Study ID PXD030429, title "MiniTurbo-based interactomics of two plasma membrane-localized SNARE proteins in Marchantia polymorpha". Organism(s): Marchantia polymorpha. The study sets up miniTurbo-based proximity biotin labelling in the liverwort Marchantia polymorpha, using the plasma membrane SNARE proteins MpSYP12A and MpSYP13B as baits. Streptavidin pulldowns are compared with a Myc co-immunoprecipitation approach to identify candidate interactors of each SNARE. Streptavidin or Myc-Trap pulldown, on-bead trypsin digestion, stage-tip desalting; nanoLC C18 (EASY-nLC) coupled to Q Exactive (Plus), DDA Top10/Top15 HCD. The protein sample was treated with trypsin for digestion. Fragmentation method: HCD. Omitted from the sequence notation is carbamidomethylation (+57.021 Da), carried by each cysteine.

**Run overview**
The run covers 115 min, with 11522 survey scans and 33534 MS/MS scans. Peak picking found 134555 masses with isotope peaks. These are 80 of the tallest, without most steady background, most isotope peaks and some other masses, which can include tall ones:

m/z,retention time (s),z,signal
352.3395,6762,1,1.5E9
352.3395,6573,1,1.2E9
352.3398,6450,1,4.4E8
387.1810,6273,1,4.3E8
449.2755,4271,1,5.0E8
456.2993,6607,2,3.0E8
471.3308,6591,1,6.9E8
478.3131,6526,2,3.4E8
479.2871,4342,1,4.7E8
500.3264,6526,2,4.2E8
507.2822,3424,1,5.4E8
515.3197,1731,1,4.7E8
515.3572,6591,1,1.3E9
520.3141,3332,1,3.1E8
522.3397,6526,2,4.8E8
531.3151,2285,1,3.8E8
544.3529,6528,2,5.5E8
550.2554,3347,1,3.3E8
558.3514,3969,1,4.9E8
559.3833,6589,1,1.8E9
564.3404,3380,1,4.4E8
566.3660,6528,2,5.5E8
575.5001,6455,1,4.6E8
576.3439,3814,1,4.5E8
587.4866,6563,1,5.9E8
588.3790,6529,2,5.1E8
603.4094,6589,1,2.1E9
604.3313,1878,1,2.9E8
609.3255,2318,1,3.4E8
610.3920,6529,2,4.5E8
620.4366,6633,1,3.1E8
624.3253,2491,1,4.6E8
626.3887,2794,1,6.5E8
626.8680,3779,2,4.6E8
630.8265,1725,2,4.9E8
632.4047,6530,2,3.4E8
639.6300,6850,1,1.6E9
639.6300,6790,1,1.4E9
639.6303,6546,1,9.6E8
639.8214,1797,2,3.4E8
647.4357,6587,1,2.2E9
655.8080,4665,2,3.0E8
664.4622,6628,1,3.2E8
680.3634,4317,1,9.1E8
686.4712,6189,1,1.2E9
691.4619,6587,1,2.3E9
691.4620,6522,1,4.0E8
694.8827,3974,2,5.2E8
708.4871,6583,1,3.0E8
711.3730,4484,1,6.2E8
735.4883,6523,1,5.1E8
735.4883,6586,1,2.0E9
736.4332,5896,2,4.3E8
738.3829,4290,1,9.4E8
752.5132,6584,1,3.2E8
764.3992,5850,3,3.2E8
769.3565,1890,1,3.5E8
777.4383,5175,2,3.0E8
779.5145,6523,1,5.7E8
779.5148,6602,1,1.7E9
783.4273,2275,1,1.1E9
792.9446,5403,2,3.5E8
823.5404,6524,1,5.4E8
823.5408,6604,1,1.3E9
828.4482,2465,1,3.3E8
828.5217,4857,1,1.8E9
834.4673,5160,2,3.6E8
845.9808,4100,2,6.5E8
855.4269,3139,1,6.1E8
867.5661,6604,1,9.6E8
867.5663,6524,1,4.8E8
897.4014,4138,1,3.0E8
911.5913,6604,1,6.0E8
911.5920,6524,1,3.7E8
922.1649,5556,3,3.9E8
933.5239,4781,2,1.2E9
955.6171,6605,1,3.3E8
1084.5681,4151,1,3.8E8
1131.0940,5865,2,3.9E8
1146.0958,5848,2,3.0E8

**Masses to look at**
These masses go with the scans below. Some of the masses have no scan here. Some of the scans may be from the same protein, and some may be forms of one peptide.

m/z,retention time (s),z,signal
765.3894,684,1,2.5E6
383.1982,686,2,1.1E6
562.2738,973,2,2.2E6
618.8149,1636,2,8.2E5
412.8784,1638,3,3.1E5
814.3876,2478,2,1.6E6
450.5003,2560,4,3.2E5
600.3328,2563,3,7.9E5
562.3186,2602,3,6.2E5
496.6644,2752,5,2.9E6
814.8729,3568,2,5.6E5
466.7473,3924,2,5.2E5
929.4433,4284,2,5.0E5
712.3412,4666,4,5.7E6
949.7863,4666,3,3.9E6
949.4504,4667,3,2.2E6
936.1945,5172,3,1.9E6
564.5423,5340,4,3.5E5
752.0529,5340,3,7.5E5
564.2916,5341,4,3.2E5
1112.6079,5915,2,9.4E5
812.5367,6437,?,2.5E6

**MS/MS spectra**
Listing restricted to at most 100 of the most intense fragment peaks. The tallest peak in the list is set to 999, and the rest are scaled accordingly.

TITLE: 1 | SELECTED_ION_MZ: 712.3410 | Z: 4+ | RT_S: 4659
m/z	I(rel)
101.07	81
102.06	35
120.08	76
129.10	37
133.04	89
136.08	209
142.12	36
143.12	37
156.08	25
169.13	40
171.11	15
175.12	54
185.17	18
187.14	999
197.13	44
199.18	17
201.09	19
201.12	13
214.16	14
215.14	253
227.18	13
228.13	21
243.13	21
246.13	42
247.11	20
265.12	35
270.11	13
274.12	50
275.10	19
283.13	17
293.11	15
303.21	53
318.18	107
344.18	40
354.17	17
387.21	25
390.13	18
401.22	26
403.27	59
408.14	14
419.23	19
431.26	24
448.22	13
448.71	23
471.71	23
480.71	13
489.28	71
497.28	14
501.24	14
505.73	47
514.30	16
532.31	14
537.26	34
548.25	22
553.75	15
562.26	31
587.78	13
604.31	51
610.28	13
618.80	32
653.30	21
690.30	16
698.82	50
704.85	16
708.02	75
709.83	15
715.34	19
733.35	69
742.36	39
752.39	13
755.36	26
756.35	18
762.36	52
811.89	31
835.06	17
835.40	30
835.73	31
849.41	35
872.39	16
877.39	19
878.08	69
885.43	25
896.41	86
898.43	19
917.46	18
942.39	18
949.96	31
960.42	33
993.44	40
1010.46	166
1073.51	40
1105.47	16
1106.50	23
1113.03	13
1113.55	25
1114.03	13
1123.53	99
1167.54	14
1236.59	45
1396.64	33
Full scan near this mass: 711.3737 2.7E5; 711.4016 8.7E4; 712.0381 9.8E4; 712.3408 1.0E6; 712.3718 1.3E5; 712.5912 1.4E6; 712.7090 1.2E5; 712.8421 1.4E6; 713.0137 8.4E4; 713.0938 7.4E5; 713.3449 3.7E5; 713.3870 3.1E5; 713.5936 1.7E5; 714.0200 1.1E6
Explained peaks: [(175.12, "y1 +R"), (303.21, "y2 +K"), (489.28, "y4 +GE"), (604.31, "y5 +D"), (733.35, "y6 +E"), (896.41, "y7 +Y"), (448.71, "y7++"), (1010.46, "y8 +N"), (505.73, "y8++"), (1123.53, "y9 +I"), (618.80, "y10++ +L"), (1396.64, "y11 +C"), (698.82, "y11++"), (755.36, "y12++ +I"), (1113.03, "y18++"), (742.36, "y18+++"), (835.06, "y20+++ +YD"), (878.08, "y21+++ +E"), (215.14, "b2 +TI"), (344.18, "b3 +E"), (587.78, "b10++"), (715.34, "y6-H2O"), (993.44, "y8-NH3"), (1106.50, "y9-NH3"), (197.13, "b2-H2O"), (187.14, "a2"), (199.18, "int LI-CO"), (227.18, "int LI"), (228.13, "int IN"), (243.13, "int IE"), (246.13, "int IC-CO"), (265.12, "int EY-CO"), (274.12, "int IC"), (275.10, "int EY-H2O"), (293.11, "int EY"), (387.21, "int ICL"), (390.13, "int EYD-H2O"), (408.14, "int EYD"), (102.06, "imm E"), (133.04, "imm C(cam)"), (136.08, "imm Y")]
Sequence: TIEYDPNRNAYICLINYEDGEKR [secure]

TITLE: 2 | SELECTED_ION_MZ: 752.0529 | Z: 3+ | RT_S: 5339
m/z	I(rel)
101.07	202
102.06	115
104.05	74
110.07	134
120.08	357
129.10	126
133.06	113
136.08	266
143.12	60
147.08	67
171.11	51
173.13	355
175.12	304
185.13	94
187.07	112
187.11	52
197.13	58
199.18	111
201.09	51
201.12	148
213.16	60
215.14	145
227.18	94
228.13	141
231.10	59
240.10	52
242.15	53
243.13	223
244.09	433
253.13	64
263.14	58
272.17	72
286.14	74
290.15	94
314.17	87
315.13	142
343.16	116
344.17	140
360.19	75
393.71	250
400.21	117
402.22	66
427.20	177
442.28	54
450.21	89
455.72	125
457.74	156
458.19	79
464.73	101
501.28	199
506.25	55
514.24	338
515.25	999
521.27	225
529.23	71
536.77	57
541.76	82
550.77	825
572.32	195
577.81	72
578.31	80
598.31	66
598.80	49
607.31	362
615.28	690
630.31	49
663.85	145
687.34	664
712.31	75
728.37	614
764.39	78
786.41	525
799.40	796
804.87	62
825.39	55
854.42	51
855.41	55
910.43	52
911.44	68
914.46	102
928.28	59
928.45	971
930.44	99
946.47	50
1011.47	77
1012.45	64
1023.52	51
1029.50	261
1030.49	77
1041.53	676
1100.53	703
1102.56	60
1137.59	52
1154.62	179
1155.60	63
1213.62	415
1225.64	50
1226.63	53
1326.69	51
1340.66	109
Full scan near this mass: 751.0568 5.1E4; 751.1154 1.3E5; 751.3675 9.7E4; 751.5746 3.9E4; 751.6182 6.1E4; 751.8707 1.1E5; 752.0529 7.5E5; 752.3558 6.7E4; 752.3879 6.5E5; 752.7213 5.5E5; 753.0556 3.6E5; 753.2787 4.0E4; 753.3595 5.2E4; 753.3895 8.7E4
Explained peaks: [(175.12, "y1 +R"), (290.15, "y2 +D"), (427.20, "y3 +H"), (514.24, "y4 +S"), (615.28, "y5 +T"), (728.37, "y6 +I"), (799.40, "y7 +A"), (400.21, "y7++"), (928.45, "y8 +E"), (464.73, "y8++"), (1041.53, "y9 +L"), (521.27, "y9++"), (1154.62, "y10 +L"), (577.81, "y10++"), (1225.64, "y11 +A"), (501.28, "b5"), (572.32, "b6 +A"), (687.34, "b7 +D"), (344.17, "b7++"), (786.41, "b8 +V"), (393.71, "b8++"), (914.46, "b9 +Q"), (457.74, "b9++"), (1029.50, "b10 +D"), (515.25, "b10++"), (1100.53, "b11 +A"), (550.77, "b11++"), (1213.62, "b12 +L"), (607.31, "b12++"), (1326.69, "b13 +L"), (663.85, "b13++"), (910.43, "y8-H2O"), (455.72, "y8-H2O++"), (1023.52, "y9-H2O"), (1137.59, "y10-NH3"), (506.25, "b10-H2O++"), (541.76, "b11-H2O++"), (598.31, "b12-H2O++"), (598.80, "b12-NH3++"), (143.12, "int VA-CO"), (171.11, "int VA"), (173.13, "int TV-CO"), (185.13, "int AL"), (187.07, "int AD"), (197.13, "int IT-H2O"), (199.18, "int LL-CO"), (201.09, "int EA"), (201.12, "int TV"), (215.14, "int IT"), (227.18, "int LL"), (228.13, "int VQ"), (243.13, "int LE"), (244.09, "int QD"), (286.14, "int VAD"), (314.17, "int LEA"), (315.13, "int QDA"), (343.16, "int DVQ"), (458.19, "int DVQD"), (101.07, "imm Q"), (102.06, "imm E"), (110.07, "imm H"), (578.31, "y10++ isotope")]
Sequence: RGSTVADVQDALLEAITSHDR [secure]

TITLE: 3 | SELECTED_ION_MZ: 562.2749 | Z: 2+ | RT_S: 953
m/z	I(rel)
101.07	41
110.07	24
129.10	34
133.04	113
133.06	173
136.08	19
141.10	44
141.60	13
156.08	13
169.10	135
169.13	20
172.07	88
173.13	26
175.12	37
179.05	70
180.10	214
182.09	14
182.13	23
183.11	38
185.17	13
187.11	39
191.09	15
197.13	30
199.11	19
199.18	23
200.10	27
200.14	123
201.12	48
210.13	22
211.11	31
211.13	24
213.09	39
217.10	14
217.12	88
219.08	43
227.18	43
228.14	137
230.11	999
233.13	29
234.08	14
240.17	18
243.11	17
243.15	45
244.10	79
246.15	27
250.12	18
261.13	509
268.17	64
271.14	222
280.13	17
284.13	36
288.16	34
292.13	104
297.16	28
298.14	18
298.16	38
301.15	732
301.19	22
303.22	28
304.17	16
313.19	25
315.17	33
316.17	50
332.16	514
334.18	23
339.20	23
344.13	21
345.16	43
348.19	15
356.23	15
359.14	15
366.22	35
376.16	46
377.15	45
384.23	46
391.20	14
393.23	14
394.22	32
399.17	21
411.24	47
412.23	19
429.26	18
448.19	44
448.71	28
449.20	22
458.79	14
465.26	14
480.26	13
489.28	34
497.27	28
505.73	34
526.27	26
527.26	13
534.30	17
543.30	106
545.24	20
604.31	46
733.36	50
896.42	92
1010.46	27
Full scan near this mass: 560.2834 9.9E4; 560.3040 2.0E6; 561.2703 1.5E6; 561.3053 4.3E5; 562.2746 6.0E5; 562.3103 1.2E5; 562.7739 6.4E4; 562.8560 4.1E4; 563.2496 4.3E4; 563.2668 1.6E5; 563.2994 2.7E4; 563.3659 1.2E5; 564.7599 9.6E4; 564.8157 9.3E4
Compared with scan 1, this peptide measures about 1722.80 Da lighter. Shared peaks include scan 1's y2, y4, y5, y6, y7, y7++, y8 and y8++.
Explained peaks: [(175.12, "y1 +R"), (303.22, "y2 +K"), (489.28, "y4 +GE"), (604.31, "y5 +D"), (733.36, "y6 +E"), (896.42, "y7 +Y"), (448.71, "y7++"), (1010.46, "y8 +N"), (505.73, "y8++"), (228.14, "b2 +IN"), (391.20, "b3 +Y"), (210.13, "b2-H2O"), (211.11, "b2-NH3"), (200.14, "a2"), (136.08, "imm Y")]
Sequence: INYEDGEKR [probable]

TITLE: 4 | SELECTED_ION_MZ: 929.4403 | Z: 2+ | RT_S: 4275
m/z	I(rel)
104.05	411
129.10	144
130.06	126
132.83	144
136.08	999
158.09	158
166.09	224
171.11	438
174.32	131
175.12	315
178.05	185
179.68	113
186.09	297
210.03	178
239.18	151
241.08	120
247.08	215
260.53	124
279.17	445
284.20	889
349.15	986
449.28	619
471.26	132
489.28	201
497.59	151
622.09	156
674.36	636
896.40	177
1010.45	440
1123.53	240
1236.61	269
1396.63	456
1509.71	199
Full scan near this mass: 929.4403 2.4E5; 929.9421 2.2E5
Against scan 3, the neutral mass is about 734.33 Da heavier. Shared peaks include that scan's y1, y4, y7 and y8.
Explained peaks: [(175.12, "y1 +R"), (489.28, "y4 +GEK"), (896.40, "y7 +YED"), (1010.45, "y8 +N"), (1123.53, "y9 +I"), (1236.61, "y10 +L"), (1396.63, "y11 +C"), (1509.71, "y12 +I"), (186.09, "b2 +NA"), (349.15, "b3 +Y"), (471.26, "y4-H2O"), (158.09, "a2"), (136.08, "imm Y")]
Sequence: NAYICLINYEDGEKR [secure]

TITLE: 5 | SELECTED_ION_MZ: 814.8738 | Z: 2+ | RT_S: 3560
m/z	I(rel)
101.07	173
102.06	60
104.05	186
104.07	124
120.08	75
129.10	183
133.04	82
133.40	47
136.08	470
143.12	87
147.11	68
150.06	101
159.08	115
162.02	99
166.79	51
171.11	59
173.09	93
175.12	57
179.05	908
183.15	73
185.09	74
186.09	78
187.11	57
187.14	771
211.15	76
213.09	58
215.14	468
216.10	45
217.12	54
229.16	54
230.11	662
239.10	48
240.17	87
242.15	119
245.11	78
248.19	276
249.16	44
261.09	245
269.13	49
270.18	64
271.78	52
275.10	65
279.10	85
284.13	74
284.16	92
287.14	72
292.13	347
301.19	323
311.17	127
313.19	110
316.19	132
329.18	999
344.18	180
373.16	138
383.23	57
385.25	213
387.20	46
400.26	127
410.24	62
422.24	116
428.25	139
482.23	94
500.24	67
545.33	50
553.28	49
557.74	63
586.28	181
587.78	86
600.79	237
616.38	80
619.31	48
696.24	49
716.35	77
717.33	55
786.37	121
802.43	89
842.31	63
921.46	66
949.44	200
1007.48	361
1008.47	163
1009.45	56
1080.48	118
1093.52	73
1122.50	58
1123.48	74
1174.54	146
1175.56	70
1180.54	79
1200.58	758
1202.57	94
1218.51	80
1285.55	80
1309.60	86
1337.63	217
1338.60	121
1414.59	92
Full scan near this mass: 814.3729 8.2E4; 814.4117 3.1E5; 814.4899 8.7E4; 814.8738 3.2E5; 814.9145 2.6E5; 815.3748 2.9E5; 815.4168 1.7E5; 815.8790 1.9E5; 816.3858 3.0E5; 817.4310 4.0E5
Against scan 1, this peptide measures about 1217.60 Da lighter. The peaks in common include scan 1's b2, b3 and b10++.
Explained peaks: [(179.05, "y1 +C"), (292.13, "y2 +I"), (1007.48, "y8"), (1122.50, "y9 +D"), (1285.55, "y10 +Y"), (1414.59, "y11 +E"), (215.14, "b2 +TI"), (344.18, "b3 +E"), (1174.54, "b10"), (587.78, "b10++"), (1337.63, "b11 +Y"), (717.33, "b12-NH3++"), (187.14, "a2"), (316.19, "a3"), (716.35, "int PNRNAY"), (102.06, "imm E"), (133.04, "imm C(cam)"), (136.08, "imm Y")]
Sequence: TIEYDPNRNAYIC [secure]

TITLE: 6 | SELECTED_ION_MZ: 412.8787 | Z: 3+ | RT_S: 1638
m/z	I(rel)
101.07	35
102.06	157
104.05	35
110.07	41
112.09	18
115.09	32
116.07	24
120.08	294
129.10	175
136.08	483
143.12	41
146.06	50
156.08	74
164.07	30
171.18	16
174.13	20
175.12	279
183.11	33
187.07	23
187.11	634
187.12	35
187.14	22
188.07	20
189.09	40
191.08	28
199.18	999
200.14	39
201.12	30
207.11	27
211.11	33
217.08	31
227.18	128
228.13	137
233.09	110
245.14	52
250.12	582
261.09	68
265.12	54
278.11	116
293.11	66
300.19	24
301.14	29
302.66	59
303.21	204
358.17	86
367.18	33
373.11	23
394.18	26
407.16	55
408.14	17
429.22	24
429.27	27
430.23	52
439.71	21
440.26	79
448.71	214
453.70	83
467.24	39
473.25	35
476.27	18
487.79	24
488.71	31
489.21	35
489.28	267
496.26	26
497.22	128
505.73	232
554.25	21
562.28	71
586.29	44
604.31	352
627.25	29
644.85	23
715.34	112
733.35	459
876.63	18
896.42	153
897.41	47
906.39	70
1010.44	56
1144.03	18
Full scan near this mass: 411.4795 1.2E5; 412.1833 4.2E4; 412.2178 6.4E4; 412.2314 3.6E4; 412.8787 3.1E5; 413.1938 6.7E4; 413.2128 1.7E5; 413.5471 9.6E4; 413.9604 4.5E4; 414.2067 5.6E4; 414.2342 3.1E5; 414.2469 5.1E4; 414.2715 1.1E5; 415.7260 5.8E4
Against scan 3, the neutral mass is about 113.08 Da heavier. Shared peaks include that scan's y1, y2, y4, y5, y6, y7, y7++ and y8++.
Explained peaks: [(175.12, "y1 +R"), (303.21, "y2 +K"), (489.28, "y4 +GE"), (245.14, "y4++"), (604.31, "y5 +D"), (302.66, "y5++"), (733.35, "y6 +E"), (367.18, "y6++"), (896.42, "y7 +Y"), (448.71, "y7++"), (505.73, "y8++ +N"), (562.28, "y9++ +I"), (227.18, "b2 +LI"), (586.29, "y5-H2O"), (715.34, "y6-H2O"), (358.17, "y6-H2O++"), (439.71, "y7-H2O++"), (497.22, "y8-NH3++"), (199.18, "a2"), (187.07, "int GE"), (200.14, "int IN-CO"), (228.13, "int IN"), (250.12, "int NY-CO"), (265.12, "int YE-CO"), (278.11, "int NY"), (293.11, "int YE"), (407.16, "int NYE"), (408.14, "int YED"), (102.06, "imm E"), (112.09, "imm R-NH3"), (136.08, "imm Y")]
Sequence: LINYEDGEKR [secure]

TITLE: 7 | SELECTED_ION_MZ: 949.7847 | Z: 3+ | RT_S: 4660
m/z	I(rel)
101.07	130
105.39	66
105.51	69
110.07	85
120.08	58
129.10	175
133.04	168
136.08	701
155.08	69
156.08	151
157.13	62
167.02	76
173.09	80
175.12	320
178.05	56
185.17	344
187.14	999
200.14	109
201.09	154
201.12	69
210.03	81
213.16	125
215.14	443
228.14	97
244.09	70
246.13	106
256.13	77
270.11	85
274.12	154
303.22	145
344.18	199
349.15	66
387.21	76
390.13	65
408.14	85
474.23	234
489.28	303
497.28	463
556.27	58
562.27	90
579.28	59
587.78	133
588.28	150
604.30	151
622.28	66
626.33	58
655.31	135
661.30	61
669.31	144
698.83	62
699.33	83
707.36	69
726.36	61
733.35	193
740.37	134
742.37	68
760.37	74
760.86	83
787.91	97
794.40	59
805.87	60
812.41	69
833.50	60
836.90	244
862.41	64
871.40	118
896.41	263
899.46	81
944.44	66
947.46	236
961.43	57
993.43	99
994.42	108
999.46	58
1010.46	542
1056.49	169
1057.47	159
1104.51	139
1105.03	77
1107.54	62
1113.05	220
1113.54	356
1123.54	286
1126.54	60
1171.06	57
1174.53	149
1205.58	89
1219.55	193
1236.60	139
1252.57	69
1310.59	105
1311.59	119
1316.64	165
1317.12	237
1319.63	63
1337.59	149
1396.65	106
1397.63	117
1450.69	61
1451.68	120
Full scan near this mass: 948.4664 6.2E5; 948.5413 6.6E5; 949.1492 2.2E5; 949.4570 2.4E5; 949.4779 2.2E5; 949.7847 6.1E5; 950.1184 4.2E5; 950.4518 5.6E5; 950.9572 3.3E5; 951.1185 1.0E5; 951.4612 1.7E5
Explained peaks: [(175.12, "y1 +R"), (303.22, "y2 +K"), (489.28, "y4 +GE"), (604.30, "y5 +D"), (733.35, "y6 +E"), (896.41, "y7 +Y"), (1010.46, "y8 +N"), (1123.54, "y9 +I"), (562.27, "y9++"), (1236.60, "y10 +L"), (1396.65, "y11 +C"), (698.83, "y11++"), (836.90, "y13++ +YI"), (1113.05, "y18++"), (215.14, "b2 +TI"), (344.18, "b3 +E"), (622.28, "b5 +YD"), (1174.53, "b10"), (587.78, "b10++"), (1337.59, "b11 +Y"), (669.31, "b11++"), (1450.69, "b12 +I"), (805.87, "b13++ +C"), (862.41, "b14++ +L"), (993.43, "y8-NH3"), (1104.51, "y18-NH3++"), (579.28, "b10-NH3++"), (187.14, "a2"), (200.14, "int IN-CO"), (228.14, "int IN"), (246.13, "int IC-CO"), (274.12, "int IC"), (349.15, "int NAY"), (387.21, "int ICL"), (390.13, "int EYD-H2O"), (408.14, "int EYD"), (133.04, "imm C(cam)"), (136.08, "imm Y"), (588.28, "b10++ isotope"), (699.33, "y11++ isotope"), (994.42, "y8-NH3 isotope"), (1451.68, "b12 isotope")]
Sequence: TIEYDPNRNAYICLINYEDGEKR via the M+1 peak [probable] or TIEYDPNRN[Deamidated]AYICLINYEDGEKR [outside chance]
A deamidated peptide is hard to tell from a heavier isotope of the unmodified one.

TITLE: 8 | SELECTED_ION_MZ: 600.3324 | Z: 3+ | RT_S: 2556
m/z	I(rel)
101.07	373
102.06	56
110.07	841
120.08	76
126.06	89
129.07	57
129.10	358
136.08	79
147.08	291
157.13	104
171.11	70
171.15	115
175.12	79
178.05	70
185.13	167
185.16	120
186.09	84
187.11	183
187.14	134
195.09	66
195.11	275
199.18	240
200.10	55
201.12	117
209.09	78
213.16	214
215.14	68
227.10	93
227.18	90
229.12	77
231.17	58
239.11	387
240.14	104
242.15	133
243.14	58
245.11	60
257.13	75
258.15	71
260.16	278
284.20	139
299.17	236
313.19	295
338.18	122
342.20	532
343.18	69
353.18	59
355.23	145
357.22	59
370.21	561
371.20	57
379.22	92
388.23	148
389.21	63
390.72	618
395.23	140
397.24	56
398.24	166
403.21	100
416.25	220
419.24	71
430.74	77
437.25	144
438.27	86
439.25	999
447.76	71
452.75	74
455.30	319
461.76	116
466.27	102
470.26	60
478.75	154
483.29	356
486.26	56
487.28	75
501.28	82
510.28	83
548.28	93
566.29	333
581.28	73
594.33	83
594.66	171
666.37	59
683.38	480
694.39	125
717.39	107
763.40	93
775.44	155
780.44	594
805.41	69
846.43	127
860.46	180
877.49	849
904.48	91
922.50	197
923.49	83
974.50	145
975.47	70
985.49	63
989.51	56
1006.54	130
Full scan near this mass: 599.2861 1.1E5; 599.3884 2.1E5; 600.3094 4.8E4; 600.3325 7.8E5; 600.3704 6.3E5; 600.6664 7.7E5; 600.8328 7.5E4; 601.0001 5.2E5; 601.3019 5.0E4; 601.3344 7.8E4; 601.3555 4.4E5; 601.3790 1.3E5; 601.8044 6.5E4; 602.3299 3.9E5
Explained peaks: [(683.38, "y6"), (780.44, "y7 +P"), (390.72, "y7++"), (877.49, "y8 +P"), (439.25, "y8++"), (239.11, "b2 +HT"), (338.18, "b3 +V"), (437.25, "b4 +V"), (566.29, "b5 +E"), (694.39, "b6 +K"), (397.24, "b7++ +V"), (922.50, "b8 +E"), (461.76, "b8++"), (510.28, "b9++ +P"), (860.46, "y8-NH3"), (430.74, "y8-NH3++"), (989.51, "y9-NH3"), (419.24, "b4-H2O"), (548.28, "b5-H2O"), (775.44, "b7-H2O"), (388.23, "b7-H2O++"), (904.48, "b8-H2O"), (452.75, "b8-H2O++"), (501.28, "b9-H2O++"), (594.33, "prec-H2O+++"), (195.11, "int PP"), (201.12, "int TV"), (209.09, "int EP-H2O"), (227.10, "int EP"), (229.12, "int VE"), (240.14, "int EK-H2O"), (258.15, "int EK"), (357.22, "int VEK"), (486.26, "int EKVE"), (102.06, "imm E"), (110.07, "imm H"), (594.66, "prec-H2O+++ isotope")]
Sequence: HTVVEKVEPPPVRPTN [secure]

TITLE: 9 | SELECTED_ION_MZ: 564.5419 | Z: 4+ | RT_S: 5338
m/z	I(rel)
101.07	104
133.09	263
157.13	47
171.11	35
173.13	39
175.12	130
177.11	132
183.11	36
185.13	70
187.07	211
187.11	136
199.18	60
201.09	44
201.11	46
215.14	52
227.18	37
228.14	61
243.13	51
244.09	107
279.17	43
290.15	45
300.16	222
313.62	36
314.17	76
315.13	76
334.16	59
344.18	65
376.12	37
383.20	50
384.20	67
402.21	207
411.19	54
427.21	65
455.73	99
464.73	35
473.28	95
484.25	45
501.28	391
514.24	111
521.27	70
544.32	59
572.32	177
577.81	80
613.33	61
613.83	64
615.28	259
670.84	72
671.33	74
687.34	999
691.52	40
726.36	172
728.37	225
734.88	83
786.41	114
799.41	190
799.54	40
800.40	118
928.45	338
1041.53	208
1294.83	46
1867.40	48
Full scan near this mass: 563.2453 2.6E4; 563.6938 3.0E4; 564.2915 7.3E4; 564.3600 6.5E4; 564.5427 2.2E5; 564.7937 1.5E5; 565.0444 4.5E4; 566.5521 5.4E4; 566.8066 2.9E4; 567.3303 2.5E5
Explained peaks: [(175.12, "y1 +R"), (290.15, "y2 +D"), (427.21, "y3 +H"), (514.24, "y4 +S"), (615.28, "y5 +T"), (728.37, "y6 +I"), (799.41, "y7 +A"), (928.45, "y8 +E"), (464.73, "y8++"), (1041.53, "y9 +L"), (521.27, "y9++"), (577.81, "y10++ +L"), (613.33, "y11++ +A"), (670.84, "y12++ +D"), (734.88, "y13++ +Q"), (402.21, "b4"), (501.28, "b5 +V"), (572.32, "b6 +A"), (687.34, "b7 +D"), (344.18, "b7++"), (786.41, "b8 +V"), (455.73, "y8-H2O++"), (726.36, "y13-NH3++"), (384.20, "b4-H2O"), (484.25, "b5-NH3"), (473.28, "a5"), (544.32, "a6"), (157.13, "int AL-CO"), (171.11, "int VA"), (185.13, "int AL"), (187.07, "int AD"), (199.18, "int LL-CO"), (201.09, "int EA"), (215.14, "int IT"), (227.18, "int LL"), (228.14, "int VQ"), (243.13, "int LE"), (244.09, "int QD"), (300.16, "int DAL"), (314.17, "int LEA"), (315.13, "int QDA"), (101.07, "imm Q"), (613.83, "y11++ isotope")]
Sequence: RGSTVADVQDALLEAITSHDR via the M+1 peak [secure]

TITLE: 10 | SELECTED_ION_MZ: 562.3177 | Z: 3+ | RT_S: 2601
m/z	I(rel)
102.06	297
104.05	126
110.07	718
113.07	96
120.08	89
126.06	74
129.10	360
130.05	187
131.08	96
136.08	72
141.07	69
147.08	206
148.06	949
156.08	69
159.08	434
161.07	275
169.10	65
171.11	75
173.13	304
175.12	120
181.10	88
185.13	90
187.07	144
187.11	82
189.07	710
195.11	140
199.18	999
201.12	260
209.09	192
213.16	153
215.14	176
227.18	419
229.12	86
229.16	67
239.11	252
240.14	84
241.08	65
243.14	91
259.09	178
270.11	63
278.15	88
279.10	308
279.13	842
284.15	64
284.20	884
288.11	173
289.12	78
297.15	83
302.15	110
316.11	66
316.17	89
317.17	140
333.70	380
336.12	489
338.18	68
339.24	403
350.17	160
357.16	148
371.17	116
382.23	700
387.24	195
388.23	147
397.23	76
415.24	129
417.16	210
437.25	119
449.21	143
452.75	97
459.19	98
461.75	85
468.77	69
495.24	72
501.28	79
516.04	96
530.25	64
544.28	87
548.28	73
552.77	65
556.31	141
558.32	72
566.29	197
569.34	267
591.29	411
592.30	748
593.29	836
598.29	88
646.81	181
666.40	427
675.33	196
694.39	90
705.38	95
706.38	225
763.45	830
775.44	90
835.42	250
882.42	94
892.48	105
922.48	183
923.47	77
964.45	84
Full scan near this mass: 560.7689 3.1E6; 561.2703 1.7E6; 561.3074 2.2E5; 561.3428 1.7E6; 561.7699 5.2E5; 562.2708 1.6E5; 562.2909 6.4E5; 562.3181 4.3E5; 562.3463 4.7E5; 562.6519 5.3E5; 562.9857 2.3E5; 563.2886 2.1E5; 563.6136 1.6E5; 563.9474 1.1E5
Relative to scan 8, the neutral mass is about 114.04 Da lighter. Recurring here: scan 8's b2, b3, b4, b5, b6, b7++ and b8++. Shifted by that mass, divided by the ion's charge: scan 8's y6 to 569.34 (y5 here), y7 to 666.40 (y6 here), y7++ to 333.70 (y6++ here), y8 to 763.45 (y7 here), y8++ to 382.23 (y7++ here).
Explained peaks: [(569.34, "y5"), (666.40, "y6 +P"), (333.70, "y6++"), (763.45, "y7 +P"), (382.23, "y7++"), (892.48, "y8 +E"), (239.11, "b2 +HT"), (338.18, "b3 +V"), (437.25, "b4 +V"), (566.29, "b5 +E"), (694.39, "b6 +K"), (397.23, "b7++ +V"), (461.75, "b8++ +E"), (102.06, "y1-H2O"), (548.28, "b5-H2O"), (775.44, "b7-H2O"), (388.23, "b7-H2O++"), (452.75, "b8-H2O++"), (501.28, "b9-H2O++"), (556.31, "prec-H2O+++"), (110.07, "imm H")]
Sequence: HTVVEKVEPPPVRPT [secure]

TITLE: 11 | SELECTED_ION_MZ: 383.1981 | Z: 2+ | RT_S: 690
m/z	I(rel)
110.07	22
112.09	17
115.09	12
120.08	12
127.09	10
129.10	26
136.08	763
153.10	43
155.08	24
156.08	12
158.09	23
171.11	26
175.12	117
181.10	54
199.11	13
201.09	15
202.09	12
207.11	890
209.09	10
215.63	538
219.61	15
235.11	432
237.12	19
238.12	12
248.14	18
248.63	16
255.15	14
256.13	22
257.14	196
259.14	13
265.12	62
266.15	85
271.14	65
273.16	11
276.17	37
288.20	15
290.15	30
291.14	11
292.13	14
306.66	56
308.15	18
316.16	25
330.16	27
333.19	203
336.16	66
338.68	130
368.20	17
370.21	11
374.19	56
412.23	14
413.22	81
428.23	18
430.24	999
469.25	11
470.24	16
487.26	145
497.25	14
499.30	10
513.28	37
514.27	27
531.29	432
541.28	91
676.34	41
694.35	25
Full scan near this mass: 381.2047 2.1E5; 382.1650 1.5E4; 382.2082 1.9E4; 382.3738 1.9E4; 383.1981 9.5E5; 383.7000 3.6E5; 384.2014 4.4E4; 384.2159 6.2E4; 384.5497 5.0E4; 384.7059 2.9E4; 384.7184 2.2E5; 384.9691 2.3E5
Explained peaks: [(175.12, "y1 +R"), (276.17, "y2 +T"), (333.19, "y3 +G"), (430.24, "y4 +P"), (215.63, "y4++"), (531.29, "y5 +T"), (266.15, "y5++"), (694.35, "y6 +Y"), (235.11, "b2 +AY"), (336.16, "b3 +T"), (158.09, "y1-NH3"), (259.14, "y2-NH3"), (316.16, "y3-NH3"), (412.23, "y4-H2O"), (413.22, "y4-NH3"), (513.28, "y5-H2O"), (514.27, "y5-NH3"), (257.14, "y5-H2O++"), (676.34, "y6-H2O"), (338.68, "y6-H2O++"), (207.11, "a2"), (374.19, "prec-H2O++"), (127.09, "int PG-CO"), (155.08, "int PG"), (171.11, "int TP-CO"), (181.10, "int TP-H2O"), (199.11, "int TP"), (237.12, "int YT-CO"), (238.12, "int TPG-H2O"), (256.13, "int TPG"), (265.12, "int YT"), (112.09, "imm R-NH3"), (136.08, "imm Y")]
Sequence: AYTPGTR [secure]

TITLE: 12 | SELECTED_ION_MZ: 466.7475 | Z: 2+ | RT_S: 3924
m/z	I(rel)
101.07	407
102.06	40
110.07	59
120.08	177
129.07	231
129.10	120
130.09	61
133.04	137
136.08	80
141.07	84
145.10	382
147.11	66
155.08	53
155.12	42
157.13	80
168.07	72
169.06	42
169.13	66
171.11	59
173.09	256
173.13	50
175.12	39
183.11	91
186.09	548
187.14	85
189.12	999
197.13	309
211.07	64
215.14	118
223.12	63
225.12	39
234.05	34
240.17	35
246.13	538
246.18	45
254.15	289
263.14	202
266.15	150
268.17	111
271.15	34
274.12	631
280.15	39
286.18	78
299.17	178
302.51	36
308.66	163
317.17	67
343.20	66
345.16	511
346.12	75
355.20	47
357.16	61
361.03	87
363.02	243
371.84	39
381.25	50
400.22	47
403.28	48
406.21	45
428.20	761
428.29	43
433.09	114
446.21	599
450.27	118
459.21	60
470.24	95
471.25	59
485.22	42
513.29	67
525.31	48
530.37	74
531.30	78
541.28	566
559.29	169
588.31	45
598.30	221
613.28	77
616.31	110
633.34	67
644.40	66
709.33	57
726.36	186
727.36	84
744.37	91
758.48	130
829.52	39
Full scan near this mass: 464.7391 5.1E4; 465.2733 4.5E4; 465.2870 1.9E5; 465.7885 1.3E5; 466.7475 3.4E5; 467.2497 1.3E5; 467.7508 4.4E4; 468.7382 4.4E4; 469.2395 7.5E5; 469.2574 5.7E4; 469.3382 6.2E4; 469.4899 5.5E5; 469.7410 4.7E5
Explained peaks: [(189.12, "y2 +IG"), (274.12, "b2 +CL"), (345.16, "b3 +A"), (446.21, "b4 +T"), (559.29, "b5 +I"), (616.31, "b6 +G"), (744.37, "b7 +Q"), (171.11, "y2-H2O"), (299.17, "y3-H2O"), (428.20, "b4-H2O"), (541.28, "b5-H2O"), (598.30, "b6-H2O"), (726.36, "b7-H2O"), (133.04, "a1"), (246.13, "a2"), (531.30, "a5"), (588.31, "a6"), (145.10, "int AT-CO"), (155.08, "int AT-H2O"), (173.09, "int AT"), (186.09, "int GQ"), (187.14, "int TI-CO"), (197.13, "int TI-H2O"), (215.14, "int TI"), (268.17, "int LAT-H2O"), (286.18, "int LAT"), (343.20, "int ATIG"), (101.07, "imm Q")]
Sequence: CLATIGQIG [secure]

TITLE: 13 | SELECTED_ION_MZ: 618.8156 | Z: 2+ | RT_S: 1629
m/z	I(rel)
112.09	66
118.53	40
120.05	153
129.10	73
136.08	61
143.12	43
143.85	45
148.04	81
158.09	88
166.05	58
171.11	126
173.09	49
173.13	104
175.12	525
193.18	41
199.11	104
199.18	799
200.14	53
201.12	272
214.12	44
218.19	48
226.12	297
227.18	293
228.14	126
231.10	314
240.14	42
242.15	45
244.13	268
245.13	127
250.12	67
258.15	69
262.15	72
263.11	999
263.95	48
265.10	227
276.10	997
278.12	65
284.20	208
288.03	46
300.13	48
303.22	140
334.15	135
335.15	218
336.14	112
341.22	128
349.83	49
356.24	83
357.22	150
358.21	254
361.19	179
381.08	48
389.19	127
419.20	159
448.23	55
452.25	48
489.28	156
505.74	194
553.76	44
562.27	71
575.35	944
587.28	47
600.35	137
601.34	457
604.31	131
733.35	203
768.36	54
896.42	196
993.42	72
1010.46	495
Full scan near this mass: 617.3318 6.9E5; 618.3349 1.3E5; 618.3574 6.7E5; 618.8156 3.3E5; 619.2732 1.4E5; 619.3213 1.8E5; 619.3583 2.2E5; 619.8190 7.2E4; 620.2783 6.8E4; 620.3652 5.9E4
The same neutral mass as scan 6, in a different charge state and at about the same time. The peaks in common include scan 6's y1, y2, y4, y5, y6, y7, y8++ and y9++.
Explained peaks: [(175.12, "y1 +R"), (303.22, "y2 +K"), (489.28, "y4 +GE"), (604.31, "y5 +D"), (733.35, "y6 +E"), (896.42, "y7 +Y"), (1010.46, "y8 +N"), (505.74, "y8++"), (562.27, "y9++ +I"), (227.18, "b2 +LI"), (341.22, "b3 +N"), (158.09, "y1-NH3"), (587.28, "y5-NH3"), (993.42, "y8-NH3"), (553.76, "y9-NH3++"), (199.18, "a2"), (112.09, "imm R-NH3"), (136.08, "imm Y")]
Sequence: LINYEDGEKR [secure]

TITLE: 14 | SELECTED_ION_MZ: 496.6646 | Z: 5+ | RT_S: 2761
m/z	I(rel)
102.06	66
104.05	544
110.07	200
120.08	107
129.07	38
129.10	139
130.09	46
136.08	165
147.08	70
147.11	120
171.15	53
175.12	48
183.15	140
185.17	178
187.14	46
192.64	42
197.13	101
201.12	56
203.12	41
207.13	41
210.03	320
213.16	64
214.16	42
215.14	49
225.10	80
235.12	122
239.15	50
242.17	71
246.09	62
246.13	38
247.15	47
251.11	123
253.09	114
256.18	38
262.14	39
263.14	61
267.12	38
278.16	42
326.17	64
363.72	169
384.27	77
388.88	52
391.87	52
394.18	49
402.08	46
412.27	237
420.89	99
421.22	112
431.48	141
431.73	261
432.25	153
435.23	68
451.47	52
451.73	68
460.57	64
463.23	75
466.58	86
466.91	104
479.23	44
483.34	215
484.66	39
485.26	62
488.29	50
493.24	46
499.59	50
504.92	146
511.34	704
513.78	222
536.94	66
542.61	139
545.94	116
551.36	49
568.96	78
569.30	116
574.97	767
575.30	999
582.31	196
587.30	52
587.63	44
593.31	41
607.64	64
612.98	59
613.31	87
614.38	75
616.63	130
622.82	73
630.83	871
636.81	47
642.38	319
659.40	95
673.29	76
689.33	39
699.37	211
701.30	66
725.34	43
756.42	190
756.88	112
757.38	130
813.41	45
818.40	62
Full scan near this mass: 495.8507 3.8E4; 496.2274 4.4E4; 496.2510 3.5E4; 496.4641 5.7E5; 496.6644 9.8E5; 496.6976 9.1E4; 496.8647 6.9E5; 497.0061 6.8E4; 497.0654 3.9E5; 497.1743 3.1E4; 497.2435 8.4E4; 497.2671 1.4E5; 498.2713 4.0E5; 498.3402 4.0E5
Explained peaks: [(175.12, "y1 +R"), (363.72, "y7++"), (485.26, "y10++ +GGE"), (513.78, "y11++ +G"), (582.31, "y12++ +H"), (630.83, "y13++ +P"), (420.89, "y13+++"), (699.37, "y14++ +H"), (466.58, "y14+++"), (756.88, "y15++ +D"), (504.92, "y15+++"), (542.61, "y16+++ +I"), (574.97, "y17+++ +P"), (612.98, "y18+++ +N"), (256.18, "b2 +VR"), (412.27, "b4 +GV"), (511.34, "b5 +V"), (642.38, "b6 +M"), (756.42, "b7 +N"), (239.15, "b2-NH3"), (120.08, "b2-NH3++"), (384.27, "a4"), (483.34, "a5"), (207.13, "int HP-CO"), (225.10, "int DH-CO"), (235.12, "int HP"), (246.09, "int MN"), (253.09, "int DH"), (326.17, "int PID"), (463.23, "int PIDH"), (102.06, "imm E"), (104.05, "imm M"), (110.07, "imm H"), (421.22, "y13+++ isotope"), (466.91, "y14+++ isotope"), (575.30, "y17+++ isotope"), (613.31, "y18+++ isotope"), (757.38, "y15++ isotope")]
Sequence: VRGVVMNPIDHPHGGGEGRAPIGR via the M+1 peak [secure]

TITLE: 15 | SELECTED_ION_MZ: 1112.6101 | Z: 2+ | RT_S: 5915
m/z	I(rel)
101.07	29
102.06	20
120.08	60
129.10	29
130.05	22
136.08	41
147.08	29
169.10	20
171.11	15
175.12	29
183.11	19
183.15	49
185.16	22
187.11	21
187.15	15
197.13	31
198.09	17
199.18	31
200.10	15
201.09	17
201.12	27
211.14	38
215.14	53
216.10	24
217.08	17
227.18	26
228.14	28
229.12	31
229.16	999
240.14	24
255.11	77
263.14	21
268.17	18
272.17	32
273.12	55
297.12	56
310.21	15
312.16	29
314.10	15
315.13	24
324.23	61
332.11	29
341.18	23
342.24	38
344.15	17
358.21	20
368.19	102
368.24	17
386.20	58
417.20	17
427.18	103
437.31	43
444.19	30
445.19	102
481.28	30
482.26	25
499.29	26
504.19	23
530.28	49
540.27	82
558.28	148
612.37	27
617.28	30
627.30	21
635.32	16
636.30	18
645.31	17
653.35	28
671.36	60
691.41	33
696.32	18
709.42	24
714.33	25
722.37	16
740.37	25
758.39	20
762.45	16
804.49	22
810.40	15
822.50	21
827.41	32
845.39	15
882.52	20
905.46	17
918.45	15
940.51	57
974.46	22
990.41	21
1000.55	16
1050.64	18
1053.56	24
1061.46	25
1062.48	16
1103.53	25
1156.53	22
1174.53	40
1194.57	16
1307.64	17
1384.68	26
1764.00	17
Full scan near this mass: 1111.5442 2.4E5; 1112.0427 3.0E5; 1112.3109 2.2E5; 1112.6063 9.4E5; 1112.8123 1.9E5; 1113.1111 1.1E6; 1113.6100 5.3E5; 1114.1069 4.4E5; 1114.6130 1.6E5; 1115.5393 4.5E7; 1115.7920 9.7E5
Explained peaks: [(229.16, "y2 +PL"), (342.24, "y3 +L"), (1050.64, "y10"), (229.12, "b2 +LD"), (344.15, "b3 +D"), (445.19, "b4 +T"), (558.28, "b5 +I"), (671.36, "b6 +I"), (758.39, "b7 +S"), (974.46, "b9 +SE"), (1103.53, "b10 +E"), (1174.53, "b11 +A"), (1384.68, "b13 +PI"), (211.14, "y2-H2O"), (324.23, "y3-H2O"), (709.42, "y7-H2O"), (822.50, "y8-H2O"), (427.18, "b4-H2O"), (540.27, "b5-H2O"), (653.35, "b6-H2O"), (740.37, "b7-H2O"), (827.41, "b8-H2O"), (1156.53, "b11-H2O"), (201.12, "a2"), (417.20, "a4"), (530.28, "a5"), (169.10, "int AP"), (171.11, "int IG"), (187.15, "int TI-CO"), (197.13, "int TI-H2O"), (198.09, "int NT-H2O"), (199.18, "int II-CO"), (201.09, "int EA"), (215.14, "int TI"), (216.10, "int NT"), (217.08, "int DT"), (227.18, "int II"), (255.11, "int GNT-H2O"), (273.12, "int GNT"), (314.10, "int DDT-H2O"), (332.11, "int DDT"), (386.20, "int IGNT"), (437.31, "int PILI"), (102.06, "imm E")]
Sequence: LDDTIISSEEAPILIGNTLPL [probable]

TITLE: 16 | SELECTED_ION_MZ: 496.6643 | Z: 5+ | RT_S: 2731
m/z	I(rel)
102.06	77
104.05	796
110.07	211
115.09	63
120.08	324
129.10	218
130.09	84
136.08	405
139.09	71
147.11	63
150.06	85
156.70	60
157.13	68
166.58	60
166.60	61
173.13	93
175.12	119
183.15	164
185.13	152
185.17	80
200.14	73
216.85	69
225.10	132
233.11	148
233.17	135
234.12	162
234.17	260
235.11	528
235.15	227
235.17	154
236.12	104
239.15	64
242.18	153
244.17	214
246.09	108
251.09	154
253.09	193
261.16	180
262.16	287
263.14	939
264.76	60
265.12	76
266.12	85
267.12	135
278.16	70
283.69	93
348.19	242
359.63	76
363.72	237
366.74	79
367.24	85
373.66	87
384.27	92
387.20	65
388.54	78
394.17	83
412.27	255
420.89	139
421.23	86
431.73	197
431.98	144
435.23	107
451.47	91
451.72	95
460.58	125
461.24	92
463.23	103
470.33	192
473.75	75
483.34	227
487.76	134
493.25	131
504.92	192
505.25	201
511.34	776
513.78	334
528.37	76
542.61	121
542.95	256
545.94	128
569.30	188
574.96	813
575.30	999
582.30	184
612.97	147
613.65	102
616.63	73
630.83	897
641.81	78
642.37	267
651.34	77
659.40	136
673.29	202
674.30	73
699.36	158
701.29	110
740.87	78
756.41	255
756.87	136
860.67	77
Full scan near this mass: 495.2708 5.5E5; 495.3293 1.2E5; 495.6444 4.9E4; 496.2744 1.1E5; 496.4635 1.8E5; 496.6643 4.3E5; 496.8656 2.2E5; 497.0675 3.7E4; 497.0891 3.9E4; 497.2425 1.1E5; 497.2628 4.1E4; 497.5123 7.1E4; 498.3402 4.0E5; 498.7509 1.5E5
Explained peaks: [(175.12, "y1 +R"), (363.72, "y7++"), (513.78, "y11++"), (582.30, "y12++ +H"), (388.54, "y12+++"), (630.83, "y13++ +P"), (420.89, "y13+++"), (699.36, "y14++ +H"), (756.87, "y15++ +D"), (504.92, "y15+++"), (542.61, "y16+++ +I"), (574.96, "y17+++ +P"), (612.97, "y18+++ +N"), (412.27, "b4"), (511.34, "b5 +V"), (642.37, "b6 +M"), (756.41, "b7 +N"), (505.25, "y11-NH3++"), (239.15, "b2-NH3"), (120.08, "b2-NH3++"), (384.27, "a4"), (483.34, "a5"), (463.23, "int PIDH"), (102.06, "imm E"), (104.05, "imm M"), (110.07, "imm H"), (542.95, "y16+++ isotope"), (575.30, "y17+++ isotope")]
Sequence: VRGVVMNPIDHPHGGGEGRAPIGR via the M+1 peak [secure]

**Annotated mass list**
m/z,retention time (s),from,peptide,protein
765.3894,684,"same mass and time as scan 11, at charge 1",AYTPGTR,rpl2
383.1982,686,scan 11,AYTPGTR,rpl2
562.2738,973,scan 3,INYEDGEKR,rpl2
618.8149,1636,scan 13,LINYEDGEKR,rpl2
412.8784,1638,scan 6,LINYEDGEKR,rpl2
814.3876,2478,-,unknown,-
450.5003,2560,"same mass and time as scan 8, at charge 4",HTVVEKVEPPPVRPTN,Protein SCAR (A0A176WCT8)
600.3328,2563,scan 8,HTVVEKVEPPPVRPTN,Protein SCAR (A0A176WCT8)
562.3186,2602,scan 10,HTVVEKVEPPPVRPT,Protein SCAR (A0A176WCT8)
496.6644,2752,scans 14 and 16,VRGVVMNPIDHPHGGGEGRAPIGR via the M+1 peak,rpl2
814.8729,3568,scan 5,TIEYDPNRNAYIC,rpl2
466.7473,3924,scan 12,CLATIGQIG,rpl2
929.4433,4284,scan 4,NAYICLINYEDGEKR,rpl2
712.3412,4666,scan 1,TIEYDPNRNAYICLINYEDGEKR,rpl2
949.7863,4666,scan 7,TIEYDPNRNAYICLINYEDGEKR via the M+1 peak,rpl2
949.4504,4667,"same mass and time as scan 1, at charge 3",TIEYDPNRNAYICLINYEDGEKR,rpl2
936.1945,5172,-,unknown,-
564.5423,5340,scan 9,RGSTVADVQDALLEAITSHDR via the M+1 peak,Protein SCAR (A0A176WCT8)
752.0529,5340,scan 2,RGSTVADVQDALLEAITSHDR,Protein SCAR (A0A176WCT8)
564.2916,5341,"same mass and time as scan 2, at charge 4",RGSTVADVQDALLEAITSHDR,Protein SCAR (A0A176WCT8)
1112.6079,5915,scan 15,LDDTIISSEEAPILIGNTLPL,rpl2
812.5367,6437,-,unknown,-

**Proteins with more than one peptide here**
- Scans 1, 3, 4, 5, 6, 7, 11, 12, 13, 14, 15 and 16: 9 peptides of Large ribosomal subunit protein uL2c (rpl2, A0A2Z6DT90). These scans cover residues 8-14, 80-102, 112-132, 188-196 and 220-243 of its 277 residues.
- Scans 2, 8, 9 and 10: 3 peptides of Protein SCAR (AXG93_3943s1200, A0A176WCT8). These scans cover residues 1430-1450 and 1512-1527 of its 1610 residues.